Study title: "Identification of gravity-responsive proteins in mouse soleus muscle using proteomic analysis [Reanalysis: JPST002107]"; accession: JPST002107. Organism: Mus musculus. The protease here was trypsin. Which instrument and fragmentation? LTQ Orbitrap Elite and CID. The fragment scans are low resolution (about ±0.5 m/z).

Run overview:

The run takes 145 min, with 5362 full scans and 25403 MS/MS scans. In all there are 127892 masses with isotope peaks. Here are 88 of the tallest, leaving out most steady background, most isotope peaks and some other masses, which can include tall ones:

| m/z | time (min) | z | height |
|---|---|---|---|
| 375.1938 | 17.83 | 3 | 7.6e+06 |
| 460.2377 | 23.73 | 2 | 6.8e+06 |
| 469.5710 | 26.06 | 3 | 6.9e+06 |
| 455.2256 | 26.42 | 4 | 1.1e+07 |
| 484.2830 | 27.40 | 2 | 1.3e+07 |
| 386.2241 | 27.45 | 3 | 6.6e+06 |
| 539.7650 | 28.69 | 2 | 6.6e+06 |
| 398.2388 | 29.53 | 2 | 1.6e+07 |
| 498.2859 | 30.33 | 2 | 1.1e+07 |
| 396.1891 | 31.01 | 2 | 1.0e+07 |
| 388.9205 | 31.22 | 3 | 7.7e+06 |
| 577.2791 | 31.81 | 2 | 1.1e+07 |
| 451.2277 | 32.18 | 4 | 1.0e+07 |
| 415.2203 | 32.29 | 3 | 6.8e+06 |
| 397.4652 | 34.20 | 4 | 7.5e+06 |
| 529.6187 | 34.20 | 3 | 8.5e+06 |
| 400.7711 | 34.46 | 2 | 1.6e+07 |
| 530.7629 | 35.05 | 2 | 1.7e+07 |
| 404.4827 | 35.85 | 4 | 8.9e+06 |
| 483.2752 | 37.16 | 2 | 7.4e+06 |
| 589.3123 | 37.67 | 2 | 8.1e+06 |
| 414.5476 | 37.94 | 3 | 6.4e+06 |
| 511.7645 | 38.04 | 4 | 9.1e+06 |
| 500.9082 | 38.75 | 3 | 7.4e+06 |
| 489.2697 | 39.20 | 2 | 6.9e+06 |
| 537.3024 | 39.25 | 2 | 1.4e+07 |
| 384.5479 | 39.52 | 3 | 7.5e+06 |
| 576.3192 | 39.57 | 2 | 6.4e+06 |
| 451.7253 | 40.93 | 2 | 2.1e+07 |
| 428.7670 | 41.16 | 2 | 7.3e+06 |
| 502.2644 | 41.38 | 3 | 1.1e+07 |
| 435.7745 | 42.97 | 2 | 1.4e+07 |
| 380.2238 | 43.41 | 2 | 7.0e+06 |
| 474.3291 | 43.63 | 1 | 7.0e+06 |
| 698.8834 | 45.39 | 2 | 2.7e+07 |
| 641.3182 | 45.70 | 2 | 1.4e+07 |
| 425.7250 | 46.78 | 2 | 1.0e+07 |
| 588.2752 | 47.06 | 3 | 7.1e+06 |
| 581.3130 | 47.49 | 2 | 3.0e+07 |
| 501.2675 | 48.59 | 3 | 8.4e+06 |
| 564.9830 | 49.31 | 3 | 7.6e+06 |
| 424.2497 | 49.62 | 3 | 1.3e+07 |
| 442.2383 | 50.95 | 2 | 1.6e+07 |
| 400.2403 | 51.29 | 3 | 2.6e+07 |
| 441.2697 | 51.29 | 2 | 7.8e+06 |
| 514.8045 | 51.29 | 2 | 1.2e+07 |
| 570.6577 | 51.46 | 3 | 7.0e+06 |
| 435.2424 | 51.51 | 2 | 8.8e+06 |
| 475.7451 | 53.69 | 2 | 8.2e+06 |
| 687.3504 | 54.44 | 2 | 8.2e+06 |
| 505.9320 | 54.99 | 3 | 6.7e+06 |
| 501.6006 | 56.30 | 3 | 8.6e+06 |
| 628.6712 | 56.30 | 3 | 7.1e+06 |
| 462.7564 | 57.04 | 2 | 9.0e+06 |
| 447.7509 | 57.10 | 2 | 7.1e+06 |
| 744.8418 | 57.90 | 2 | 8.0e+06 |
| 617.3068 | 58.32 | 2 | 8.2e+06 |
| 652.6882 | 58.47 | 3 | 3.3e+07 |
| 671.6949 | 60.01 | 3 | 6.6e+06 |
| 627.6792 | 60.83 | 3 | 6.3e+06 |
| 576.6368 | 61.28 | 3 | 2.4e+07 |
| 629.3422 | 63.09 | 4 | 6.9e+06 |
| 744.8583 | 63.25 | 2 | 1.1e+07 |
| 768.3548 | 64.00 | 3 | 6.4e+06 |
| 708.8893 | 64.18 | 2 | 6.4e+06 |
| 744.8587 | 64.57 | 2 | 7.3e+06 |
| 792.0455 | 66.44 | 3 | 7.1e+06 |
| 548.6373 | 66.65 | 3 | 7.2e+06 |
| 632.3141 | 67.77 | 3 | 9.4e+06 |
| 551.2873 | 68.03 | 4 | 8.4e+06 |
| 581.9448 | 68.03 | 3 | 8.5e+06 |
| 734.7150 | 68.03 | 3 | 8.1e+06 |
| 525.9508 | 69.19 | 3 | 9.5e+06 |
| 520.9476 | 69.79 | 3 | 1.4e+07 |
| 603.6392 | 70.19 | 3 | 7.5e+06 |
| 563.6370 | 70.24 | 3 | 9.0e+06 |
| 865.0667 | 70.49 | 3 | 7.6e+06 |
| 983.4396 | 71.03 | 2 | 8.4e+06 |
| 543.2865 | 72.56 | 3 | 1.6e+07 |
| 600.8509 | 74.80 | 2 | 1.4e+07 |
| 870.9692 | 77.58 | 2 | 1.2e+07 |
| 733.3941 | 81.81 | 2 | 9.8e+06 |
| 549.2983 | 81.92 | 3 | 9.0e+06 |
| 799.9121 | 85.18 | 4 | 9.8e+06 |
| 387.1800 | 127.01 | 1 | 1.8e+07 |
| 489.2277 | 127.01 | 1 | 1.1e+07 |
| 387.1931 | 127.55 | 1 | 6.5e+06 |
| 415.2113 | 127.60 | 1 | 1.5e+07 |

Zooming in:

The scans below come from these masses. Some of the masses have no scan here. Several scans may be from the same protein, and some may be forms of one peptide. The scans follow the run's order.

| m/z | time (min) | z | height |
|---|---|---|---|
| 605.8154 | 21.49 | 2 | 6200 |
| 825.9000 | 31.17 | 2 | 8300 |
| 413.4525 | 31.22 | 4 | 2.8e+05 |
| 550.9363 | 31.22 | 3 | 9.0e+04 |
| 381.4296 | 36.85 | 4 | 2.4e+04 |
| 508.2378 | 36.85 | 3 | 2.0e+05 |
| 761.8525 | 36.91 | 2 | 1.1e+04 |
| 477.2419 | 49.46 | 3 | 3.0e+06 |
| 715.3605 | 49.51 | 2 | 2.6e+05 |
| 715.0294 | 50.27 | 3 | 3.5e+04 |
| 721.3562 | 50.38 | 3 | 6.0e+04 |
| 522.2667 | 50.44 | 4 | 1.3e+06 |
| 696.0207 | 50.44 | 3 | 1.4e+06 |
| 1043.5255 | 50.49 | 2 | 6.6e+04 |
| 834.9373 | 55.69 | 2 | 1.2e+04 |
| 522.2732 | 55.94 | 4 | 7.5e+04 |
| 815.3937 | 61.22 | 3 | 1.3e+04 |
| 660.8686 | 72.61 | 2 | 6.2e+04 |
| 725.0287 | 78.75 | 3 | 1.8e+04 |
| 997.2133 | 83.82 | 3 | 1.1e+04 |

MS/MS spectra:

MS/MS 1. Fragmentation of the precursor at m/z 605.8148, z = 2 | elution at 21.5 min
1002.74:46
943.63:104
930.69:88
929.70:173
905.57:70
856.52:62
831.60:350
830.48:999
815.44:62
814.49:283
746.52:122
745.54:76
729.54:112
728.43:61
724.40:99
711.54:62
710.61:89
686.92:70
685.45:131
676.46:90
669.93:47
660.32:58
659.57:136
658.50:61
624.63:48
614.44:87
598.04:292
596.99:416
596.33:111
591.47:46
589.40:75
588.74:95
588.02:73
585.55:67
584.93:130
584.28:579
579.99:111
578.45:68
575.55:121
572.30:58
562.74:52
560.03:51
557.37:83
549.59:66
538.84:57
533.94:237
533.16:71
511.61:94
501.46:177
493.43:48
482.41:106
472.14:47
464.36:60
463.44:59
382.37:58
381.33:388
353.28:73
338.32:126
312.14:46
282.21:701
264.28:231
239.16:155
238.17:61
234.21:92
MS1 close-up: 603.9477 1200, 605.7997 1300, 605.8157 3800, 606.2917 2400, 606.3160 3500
Assignments: y5 (501.46); y7 +NN (729.54); y8 +T (830.48); y9 +V (929.70); y10++ +H (533.94); b2 +(carb)-TH (282.21); b3 +V (381.33); b4 +T (482.41); b5 +N (596.33); b2-H2O (264.28); b4-H2O (464.36); b5-H2O (578.45); a3 (353.28); p-H2O++ (596.99); b3 isotope (382.37); y8 isotope (831.60); y9 isotope (930.69)
Candidates:
#1 (carb)-THVTNNPGTVK [fairly high, 85%]
Protein: PDZ and LIM domain 5 (Pdlim5, Q9CRA2)

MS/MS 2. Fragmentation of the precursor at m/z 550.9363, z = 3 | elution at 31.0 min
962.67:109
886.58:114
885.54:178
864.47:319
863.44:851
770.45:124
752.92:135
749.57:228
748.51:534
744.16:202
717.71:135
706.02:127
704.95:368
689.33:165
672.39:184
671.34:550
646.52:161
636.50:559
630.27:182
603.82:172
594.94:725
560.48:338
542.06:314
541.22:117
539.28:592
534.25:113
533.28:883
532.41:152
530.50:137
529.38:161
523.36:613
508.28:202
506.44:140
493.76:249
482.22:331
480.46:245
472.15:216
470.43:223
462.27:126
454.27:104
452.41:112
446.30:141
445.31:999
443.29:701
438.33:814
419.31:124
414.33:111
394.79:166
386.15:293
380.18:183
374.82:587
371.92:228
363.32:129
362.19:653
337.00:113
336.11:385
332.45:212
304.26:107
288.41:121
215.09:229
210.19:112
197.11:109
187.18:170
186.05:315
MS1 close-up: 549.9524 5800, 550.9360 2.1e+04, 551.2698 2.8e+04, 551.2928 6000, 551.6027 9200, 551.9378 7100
Assignments: y3 +GKK (332.45); y4 +L (445.31); y5 +D (560.48); y7 +GM (748.51); y7++ (374.82); y8 +D (863.44); y9 +V (962.67); y9++ (482.22); y10++ +D (539.28); y12++ +GH (636.50); y13++ +H (704.95); y13+++ (470.43); y14+++ +I (508.28); b3 +EIH (380.18); b6 +GHD (689.33); b7++ +V (394.79); b8++ +D (452.41); b11++ +GMD (603.82); b3-H2O (362.19); b6-H2O (671.34); b11-H2O++ (594.94); a2 (215.09); b3-H2O isotope (363.32); y4 isotope (446.30); b6-H2O isotope (672.39); y7 isotope (749.57); y8 isotope (864.47)
Candidates:
#1 EIHGHDVDGMDLGKK [high, 99%]
Protein: Myozenin-2 (Myoz2, Q9JJW5)

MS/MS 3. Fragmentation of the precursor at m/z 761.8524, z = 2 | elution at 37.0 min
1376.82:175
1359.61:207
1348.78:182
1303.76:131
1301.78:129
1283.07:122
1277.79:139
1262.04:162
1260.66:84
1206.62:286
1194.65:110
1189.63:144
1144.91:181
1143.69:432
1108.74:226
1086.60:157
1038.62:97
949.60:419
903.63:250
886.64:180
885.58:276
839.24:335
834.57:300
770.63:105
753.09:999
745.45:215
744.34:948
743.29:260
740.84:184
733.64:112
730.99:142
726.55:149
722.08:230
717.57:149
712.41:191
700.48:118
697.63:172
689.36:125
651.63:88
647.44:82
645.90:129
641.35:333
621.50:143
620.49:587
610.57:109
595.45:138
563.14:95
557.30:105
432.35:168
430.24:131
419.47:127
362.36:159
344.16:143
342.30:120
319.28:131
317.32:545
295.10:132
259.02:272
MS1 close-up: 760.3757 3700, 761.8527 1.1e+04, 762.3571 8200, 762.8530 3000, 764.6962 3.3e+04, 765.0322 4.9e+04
Compared with scan 2, this peptide measures about 128.10 Da lighter. The peaks in common include scan 2's b6. Shifted by that mass: that scan's y4 to 317.32 (y3 here), y5 to 432.35 (y4 here), y7 to 620.49 (y6 here), y9 to 834.57 (y8 here).
Assignments: y3 +LGK (317.32); y4 +D (432.35); y6 +GM (620.49); y8 +VD (834.57); y9 +D (949.60); y10 +H (1086.60); y11 +G (1143.69); y13++ +IH (697.63); b6 (689.36); b8 +VD (903.63); b11 +GMD (1206.62); b3-H2O (362.36); b8-H2O (885.58); b12-H2O (1301.78); a13 (1348.78); b13 or y13-NH3 (1376.82); p-H2O++ (753.09); y6 isotope (621.50); b8-H2O isotope (886.64)
Candidates:
#1 EIHGHDVDGMDLGK [high, 99%]
Protein: Myozenin-2 (Myoz2, Q9JJW5)

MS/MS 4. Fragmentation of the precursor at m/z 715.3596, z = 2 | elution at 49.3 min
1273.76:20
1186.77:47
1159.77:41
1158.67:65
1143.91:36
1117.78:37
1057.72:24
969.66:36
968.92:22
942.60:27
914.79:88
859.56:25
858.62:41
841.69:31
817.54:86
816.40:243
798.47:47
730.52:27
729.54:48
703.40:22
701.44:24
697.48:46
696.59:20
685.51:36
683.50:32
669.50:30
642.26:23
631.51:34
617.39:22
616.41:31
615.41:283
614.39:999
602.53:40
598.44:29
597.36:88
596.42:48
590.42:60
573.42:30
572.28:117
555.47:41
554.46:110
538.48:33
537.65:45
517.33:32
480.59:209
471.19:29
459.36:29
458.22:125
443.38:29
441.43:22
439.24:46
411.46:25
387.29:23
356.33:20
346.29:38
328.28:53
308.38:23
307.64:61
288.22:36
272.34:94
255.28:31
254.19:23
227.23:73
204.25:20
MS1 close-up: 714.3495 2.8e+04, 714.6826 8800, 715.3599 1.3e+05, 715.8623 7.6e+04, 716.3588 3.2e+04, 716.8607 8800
Assignments: y2 +PR (272.34); y4 +WR (614.39); y5 +D (729.54); y7++ +TE (480.59); b2 +LI (227.23); b3 +E (356.33); b5 +DT (572.28); b6 +E (701.44); b7 +D (816.40); b9 +WR (1158.67); y2-H2O (254.19); y2-NH3 (255.28); y4-H2O (596.42); y4-NH3 (597.36); b5-H2O (554.46); b6-H2O (683.50); b7-H2O (798.47); a3 (328.28); a4 (443.38); b5-H2O isotope (555.47); b5 isotope (573.42); y4-NH3 isotope (598.44); y4 isotope (615.41); y5 isotope (730.52); b7 isotope (817.54); b9 isotope (1159.77)
Candidates:
#1 LIEDTEDWRPR [high, 99%]
Protein: PDZ and LIM domain 5 (Pdlim5, Q9CRA2)

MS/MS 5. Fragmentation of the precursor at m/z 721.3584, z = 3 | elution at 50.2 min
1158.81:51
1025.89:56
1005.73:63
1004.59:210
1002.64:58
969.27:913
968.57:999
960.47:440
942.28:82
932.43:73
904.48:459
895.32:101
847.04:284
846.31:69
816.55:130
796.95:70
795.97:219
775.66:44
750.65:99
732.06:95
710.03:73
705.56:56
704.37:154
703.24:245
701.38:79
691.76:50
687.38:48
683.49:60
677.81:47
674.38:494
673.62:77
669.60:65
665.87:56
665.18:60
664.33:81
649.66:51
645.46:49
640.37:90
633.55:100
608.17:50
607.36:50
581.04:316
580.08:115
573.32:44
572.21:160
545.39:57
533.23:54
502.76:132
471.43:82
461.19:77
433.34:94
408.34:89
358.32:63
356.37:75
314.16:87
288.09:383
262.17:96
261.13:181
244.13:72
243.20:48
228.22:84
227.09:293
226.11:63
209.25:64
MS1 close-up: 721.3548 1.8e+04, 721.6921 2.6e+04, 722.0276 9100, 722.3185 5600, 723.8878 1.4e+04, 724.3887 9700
Relative to scan 4, the neutral mass is about 732.35 Da heavier. Recurring here: scan 4's b2, b3, b5, b6 and b7. Moved by the same mass: that scan's y2 to 1004.59 (y9 here).
Assignments: y9 (1004.59); y9++ (502.76); y10++ +R (581.04); y13++ +EDW (795.97); y16++ +EDT (968.57); b2 +LI (227.09); b3 +E (356.37); b5 +DT (572.21); b6 +E (701.38); b7 +D (816.55); b8 +W (1002.64); b9++ +R (580.08); y2-H2O (244.13); b2-H2O (209.25); b4 or b11+++ (471.43); b5 isotope (573.32); y9 isotope (1005.73)
Candidates:
#1 LIEDTEDWRPRTGTTQ(deam)SR [fairly high, 90%]
Protein: PDZ and LIM domain 5 (Pdlim5, Q9CRA2)

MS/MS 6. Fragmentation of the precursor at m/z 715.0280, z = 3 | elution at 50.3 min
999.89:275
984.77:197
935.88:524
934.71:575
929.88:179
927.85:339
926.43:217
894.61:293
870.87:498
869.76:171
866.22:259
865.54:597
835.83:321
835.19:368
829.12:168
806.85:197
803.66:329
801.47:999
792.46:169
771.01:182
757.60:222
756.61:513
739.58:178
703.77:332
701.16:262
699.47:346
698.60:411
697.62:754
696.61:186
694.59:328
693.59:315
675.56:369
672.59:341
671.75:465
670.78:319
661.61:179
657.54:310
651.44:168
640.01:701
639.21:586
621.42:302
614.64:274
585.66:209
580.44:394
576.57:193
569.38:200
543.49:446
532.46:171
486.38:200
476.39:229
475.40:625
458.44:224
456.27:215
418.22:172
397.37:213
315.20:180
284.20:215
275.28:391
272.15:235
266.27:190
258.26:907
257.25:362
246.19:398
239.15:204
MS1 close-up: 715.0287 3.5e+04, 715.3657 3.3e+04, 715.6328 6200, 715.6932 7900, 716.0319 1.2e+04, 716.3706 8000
Assignments: y2 +QK (275.28); y4 +AE (475.40); y6 +AE (675.56); y7 +Q (803.66); y10++ +RAE (580.44); y12++ +LD (694.59); y15++ +ENV (865.54); y16++ +K (929.88); b4 (543.49); b5 +N (657.54); b6 +V (756.61); b7 +L (869.76); b8 +D (984.77); b14++ (835.19); b15++ +A (870.87); y4-NH3 (458.44); b3-NH3 (397.37); b6-NH3 (739.58); a2 (258.26); y4 isotope (476.39); b6 isotope (757.60)
Candidates:
#1 (cam)-LDKENVLDRAEQAEAEQK [low, 60%]
#2 LDK(cam)ENVLDRAEQAEAEQK [very low, 5%]
Protein: Tropomyosin alpha-3 chain (Tpm3, P21107), if the peptide is right

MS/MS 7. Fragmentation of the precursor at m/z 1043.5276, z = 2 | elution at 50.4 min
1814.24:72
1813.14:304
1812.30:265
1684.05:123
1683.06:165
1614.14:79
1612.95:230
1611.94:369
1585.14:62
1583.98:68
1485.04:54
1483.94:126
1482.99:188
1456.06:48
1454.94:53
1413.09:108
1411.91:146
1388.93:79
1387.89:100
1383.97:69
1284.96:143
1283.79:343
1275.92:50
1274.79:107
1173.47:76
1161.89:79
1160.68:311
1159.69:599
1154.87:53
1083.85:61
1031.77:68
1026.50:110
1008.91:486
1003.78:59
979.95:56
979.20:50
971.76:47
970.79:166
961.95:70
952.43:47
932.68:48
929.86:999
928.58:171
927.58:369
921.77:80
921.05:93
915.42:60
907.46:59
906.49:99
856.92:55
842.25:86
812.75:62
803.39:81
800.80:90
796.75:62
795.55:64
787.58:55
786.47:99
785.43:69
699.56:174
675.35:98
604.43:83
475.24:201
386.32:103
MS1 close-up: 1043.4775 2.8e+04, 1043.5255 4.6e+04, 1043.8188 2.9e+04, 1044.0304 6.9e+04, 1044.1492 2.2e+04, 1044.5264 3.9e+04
Assignments: y4 (475.24); y5 +E (604.43); y6 +A (675.35); y7 +Q (803.39); y8 +E (932.68); y9 +A (1003.78); y10 +R (1159.69); y11 +D (1274.79); y12 +L (1387.89); y16++ (929.86); b6 (699.56); b7 +L (812.75); b8 +D (927.58); b9 +R (1083.85); b10 +A (1154.87); b11 +E (1283.79); b12 +Q (1411.91); b13 +A (1482.99); b14 +E (1611.94); b15 +A (1683.06); b15++ (842.25); b17++ +EQ (970.79); y3-H2O (386.32); y7-NH3 (786.47); b7-NH3 (795.55); a12 (1383.97); a13 (1454.94); y7-NH3 isotope (787.58); b8 isotope (928.58); y10 isotope (1160.68); y11 isotope (1275.92); b11 isotope (1284.96); y12 isotope (1388.93); b12 isotope (1413.09); b13 isotope (1483.94); b14 isotope (1612.95); b15 isotope (1684.05)
Candidates:
#1 LDKENVLDRAEQAEAEQK [high, 99%]
Protein: Tropomyosin alpha-3 chain (Tpm3, P21107)

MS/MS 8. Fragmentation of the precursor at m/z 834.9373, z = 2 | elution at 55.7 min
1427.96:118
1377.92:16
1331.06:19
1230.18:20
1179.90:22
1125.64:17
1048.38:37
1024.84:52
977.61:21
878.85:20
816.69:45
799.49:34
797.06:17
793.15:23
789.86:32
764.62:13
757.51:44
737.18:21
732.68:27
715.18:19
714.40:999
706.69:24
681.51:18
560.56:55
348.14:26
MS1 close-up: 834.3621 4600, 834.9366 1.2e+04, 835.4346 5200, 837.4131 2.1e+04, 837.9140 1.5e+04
Assignments: y15 (1427.96); a8 (757.51); b7 or y7 (714.40)
Candidates:
#1 QLGSPC(cam)AAGLVVDVVPS [low, 40%]
#2 LQPPGPEVSGFPSQTK [very low, 15%]
Protein: Mg310 protein (mg310, Q9ER85), if the peptide is right

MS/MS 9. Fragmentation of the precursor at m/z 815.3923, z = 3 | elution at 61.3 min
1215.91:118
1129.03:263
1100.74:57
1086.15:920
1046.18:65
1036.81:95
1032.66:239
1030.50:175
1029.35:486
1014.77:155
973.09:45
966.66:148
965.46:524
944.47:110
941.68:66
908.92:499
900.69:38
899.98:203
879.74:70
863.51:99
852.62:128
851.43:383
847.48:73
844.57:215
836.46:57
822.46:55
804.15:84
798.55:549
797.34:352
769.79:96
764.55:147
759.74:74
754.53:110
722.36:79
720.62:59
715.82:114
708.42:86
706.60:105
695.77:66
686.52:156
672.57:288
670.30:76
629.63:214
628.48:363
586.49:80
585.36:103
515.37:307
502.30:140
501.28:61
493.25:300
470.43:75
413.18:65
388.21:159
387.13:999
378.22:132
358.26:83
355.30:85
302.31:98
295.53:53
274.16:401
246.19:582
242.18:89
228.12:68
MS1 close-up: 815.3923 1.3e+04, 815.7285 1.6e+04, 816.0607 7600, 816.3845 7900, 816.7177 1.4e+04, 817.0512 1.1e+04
Assignments: y3 +C(cam)AK (378.22); y4 +D (493.25); y7 +GTL (764.55); y8 +S (851.43); y13++ (722.36); y17++ (908.92); y18++ +I (965.46); y19++ +Q (1029.35); y20++ +L (1086.15); b2 +C(cam)L (274.16); b3 +L (387.13); b4 +Q (515.37); b5 +I (628.48); b9++ (501.28); b13++ (715.82); b14++ +Y (797.34); y17-H2O++ (899.98); b11-H2O++ (585.36); a2 (246.19); b3 isotope (388.21); y8 isotope (852.62)
Candidates:
#1 C(cam)LLQIQASSGEN(deam)KYSGTLDC(cam)AK [medium, 80%]
#2 C(cam)LLQIQ(deam)ASSGENKYSGTLDC(cam)AK [very low, 5%]
Protein: Mitochondrial carnitine/acylcarnitine carrier protein (Slc25a20, Q9Z2Z6)

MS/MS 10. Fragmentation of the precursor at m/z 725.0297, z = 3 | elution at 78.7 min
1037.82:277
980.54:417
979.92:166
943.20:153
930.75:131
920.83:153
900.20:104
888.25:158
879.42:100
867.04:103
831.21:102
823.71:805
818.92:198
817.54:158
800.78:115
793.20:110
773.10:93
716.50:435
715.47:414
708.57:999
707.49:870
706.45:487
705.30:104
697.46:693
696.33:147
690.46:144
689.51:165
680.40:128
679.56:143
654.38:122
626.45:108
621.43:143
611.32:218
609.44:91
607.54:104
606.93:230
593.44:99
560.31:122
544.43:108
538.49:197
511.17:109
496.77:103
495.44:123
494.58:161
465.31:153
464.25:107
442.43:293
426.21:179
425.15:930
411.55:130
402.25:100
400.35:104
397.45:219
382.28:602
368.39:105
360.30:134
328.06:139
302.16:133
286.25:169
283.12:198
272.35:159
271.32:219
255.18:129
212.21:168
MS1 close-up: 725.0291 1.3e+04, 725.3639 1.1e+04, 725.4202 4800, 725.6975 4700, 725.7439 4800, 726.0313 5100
Assignments: -
Candidates: unassigned

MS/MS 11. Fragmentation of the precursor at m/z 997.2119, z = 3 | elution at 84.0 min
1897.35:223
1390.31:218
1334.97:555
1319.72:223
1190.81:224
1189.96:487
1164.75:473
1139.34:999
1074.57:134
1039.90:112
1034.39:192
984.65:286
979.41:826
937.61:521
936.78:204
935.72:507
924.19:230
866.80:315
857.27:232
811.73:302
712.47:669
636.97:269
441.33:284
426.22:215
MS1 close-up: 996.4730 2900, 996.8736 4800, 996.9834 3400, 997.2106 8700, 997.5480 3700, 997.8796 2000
Assignments: y9 (935.72); y19 (1897.35); y20++ +A (984.65); y21++ +V (1034.39); y23++ +PL (1139.34); b7 (712.47); b18-H2O++ (857.27); b12 or y24++ (1189.96); y9 isotope (936.78)
Candidates:
#1 AAPELETPLVAPATAVQAPLLPDHPATAAR with an M+1 precursor [low, 60%]
Protein: Proline rich basic protein 1 (Prob1, A0A087WR45), if the peptide is right

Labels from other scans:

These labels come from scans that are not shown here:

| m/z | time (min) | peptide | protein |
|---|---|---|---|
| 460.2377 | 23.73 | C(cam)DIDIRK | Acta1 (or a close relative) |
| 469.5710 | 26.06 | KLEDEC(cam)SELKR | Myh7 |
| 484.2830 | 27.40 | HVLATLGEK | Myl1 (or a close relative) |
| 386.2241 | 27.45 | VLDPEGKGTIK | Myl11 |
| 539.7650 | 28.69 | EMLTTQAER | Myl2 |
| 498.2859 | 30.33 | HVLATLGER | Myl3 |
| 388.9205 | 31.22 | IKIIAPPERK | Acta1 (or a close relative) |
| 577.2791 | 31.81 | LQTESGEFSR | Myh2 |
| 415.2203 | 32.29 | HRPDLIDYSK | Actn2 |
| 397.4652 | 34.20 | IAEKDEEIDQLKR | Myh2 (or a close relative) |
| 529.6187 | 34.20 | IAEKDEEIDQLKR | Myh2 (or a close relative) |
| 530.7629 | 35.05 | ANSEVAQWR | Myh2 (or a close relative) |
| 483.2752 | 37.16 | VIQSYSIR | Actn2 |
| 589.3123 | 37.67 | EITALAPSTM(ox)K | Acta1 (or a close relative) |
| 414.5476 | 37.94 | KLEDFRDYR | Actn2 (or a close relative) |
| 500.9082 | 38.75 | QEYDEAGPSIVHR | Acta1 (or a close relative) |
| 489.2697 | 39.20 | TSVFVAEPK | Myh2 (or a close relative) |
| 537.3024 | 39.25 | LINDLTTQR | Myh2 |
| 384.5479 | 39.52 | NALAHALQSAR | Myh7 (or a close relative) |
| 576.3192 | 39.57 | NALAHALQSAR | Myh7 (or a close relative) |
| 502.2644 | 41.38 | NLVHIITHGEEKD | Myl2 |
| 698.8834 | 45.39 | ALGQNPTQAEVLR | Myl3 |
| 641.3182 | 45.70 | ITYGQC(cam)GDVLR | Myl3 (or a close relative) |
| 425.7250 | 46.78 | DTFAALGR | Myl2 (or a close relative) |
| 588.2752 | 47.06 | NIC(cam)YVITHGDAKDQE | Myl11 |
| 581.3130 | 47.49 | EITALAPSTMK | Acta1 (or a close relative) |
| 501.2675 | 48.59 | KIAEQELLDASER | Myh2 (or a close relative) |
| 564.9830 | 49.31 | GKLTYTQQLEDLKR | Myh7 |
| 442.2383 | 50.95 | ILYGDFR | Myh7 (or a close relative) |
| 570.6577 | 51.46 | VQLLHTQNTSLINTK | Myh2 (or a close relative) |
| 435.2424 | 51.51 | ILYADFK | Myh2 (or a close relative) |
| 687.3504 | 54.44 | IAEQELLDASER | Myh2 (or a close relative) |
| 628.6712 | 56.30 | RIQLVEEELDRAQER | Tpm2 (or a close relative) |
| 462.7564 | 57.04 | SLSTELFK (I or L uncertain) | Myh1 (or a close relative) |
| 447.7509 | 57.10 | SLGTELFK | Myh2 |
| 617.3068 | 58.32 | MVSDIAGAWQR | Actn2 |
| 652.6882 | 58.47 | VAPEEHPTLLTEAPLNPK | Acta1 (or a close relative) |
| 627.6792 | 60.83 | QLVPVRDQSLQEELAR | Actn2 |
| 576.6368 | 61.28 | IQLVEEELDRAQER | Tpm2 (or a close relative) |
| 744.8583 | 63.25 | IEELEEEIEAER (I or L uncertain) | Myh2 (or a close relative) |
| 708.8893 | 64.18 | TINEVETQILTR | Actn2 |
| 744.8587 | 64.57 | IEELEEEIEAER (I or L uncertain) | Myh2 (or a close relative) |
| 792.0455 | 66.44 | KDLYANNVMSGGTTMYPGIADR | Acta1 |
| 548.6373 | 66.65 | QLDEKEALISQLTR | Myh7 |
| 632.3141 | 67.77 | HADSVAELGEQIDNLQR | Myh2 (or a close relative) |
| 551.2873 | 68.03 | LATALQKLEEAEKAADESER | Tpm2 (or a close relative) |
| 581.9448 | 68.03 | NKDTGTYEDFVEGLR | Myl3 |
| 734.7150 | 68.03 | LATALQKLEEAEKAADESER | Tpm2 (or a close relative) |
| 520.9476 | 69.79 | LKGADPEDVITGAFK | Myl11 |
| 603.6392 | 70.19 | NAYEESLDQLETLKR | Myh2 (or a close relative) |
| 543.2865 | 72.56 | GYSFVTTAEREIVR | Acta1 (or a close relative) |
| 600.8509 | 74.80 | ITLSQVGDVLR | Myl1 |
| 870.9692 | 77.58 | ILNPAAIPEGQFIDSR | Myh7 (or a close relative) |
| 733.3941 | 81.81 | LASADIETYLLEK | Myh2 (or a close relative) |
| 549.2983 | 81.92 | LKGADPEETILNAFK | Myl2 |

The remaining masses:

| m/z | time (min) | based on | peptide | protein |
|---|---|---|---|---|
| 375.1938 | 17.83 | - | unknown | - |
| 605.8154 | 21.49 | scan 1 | (carb)-THVTNNPGTVK | Pdlim5 |
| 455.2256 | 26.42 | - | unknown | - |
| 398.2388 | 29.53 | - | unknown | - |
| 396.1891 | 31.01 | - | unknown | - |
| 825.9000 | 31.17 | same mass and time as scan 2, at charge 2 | EIHGHDVDGMDLGKK | Myoz2 |
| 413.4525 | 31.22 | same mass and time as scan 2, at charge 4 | EIHGHDVDGMDLGKK | Myoz2 |
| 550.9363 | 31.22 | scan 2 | EIHGHDVDGMDLGKK | Myoz2 |
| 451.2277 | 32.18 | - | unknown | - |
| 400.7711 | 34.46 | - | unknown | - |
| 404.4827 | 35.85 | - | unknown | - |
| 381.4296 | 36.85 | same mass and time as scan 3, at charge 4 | EIHGHDVDGMDLGK | Myoz2 |
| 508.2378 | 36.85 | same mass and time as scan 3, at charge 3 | EIHGHDVDGMDLGK | Myoz2 |
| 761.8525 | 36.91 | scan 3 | EIHGHDVDGMDLGK | Myoz2 |
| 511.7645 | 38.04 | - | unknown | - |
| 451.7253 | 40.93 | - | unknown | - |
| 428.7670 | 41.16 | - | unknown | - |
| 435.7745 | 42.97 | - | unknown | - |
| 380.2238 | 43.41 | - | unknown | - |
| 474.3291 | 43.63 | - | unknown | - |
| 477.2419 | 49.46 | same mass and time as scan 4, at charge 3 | LIEDTEDWRPR | Pdlim5 |
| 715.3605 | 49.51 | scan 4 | LIEDTEDWRPR | Pdlim5 |
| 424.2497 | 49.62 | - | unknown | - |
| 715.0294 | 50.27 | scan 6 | (cam)-LDKENVLDRAEQAEAEQK (uncertain) | Tpm3, if the peptide is right |
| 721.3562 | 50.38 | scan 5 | LIEDTEDWRPRTGTTQ(deam)SR | Pdlim5 |
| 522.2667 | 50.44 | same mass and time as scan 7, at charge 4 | LDKENVLDRAEQAEAEQK | Tpm3 |
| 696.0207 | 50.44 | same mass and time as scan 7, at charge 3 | LDKENVLDRAEQAEAEQK | Tpm3 |
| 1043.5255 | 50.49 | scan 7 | LDKENVLDRAEQAEAEQK | Tpm3 |
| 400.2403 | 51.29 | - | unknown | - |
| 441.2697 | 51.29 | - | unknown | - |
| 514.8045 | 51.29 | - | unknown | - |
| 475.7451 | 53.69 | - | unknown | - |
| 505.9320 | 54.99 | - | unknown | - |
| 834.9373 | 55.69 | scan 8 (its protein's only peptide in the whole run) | QLGSPC(cam)AAGLVVDVVPS (only a guess) | mg310, if the peptide is right (rests on one peptide) |
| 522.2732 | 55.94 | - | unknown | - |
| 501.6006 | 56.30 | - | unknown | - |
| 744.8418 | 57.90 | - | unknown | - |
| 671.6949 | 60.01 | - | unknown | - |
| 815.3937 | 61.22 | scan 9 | C(cam)LLQIQASSGEN(deam)KYSGTLDC(cam)AK (site uncertain) | Slc25a20 |
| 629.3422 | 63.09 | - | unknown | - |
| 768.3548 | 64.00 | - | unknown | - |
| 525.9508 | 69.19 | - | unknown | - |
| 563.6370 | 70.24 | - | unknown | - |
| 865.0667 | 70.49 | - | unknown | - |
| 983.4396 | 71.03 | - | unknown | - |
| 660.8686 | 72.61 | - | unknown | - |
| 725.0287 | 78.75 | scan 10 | unknown | - |
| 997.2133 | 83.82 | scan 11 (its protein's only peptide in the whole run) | AAPELETPLVAPATAVQAPLLPDHPATAAR with an M+1 precursor (uncertain) | Prob1, if the peptide is right (rests on one peptide) |
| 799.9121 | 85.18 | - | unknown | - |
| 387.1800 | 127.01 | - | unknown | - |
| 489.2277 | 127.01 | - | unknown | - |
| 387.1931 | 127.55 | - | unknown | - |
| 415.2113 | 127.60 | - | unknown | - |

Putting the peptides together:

- Scans 1, 4 and 5: 3 peptides of PDZ and LIM domain 5 (Pdlim5, Q9CRA2). These scans cover residues 99-109 and 141-158 of its 214 residues.
- Scans 2 and 3: 2 peptides of Myozenin-2 (Myoz2, Q9JJW5). These scans cover residues 21-35 of its 264 residues.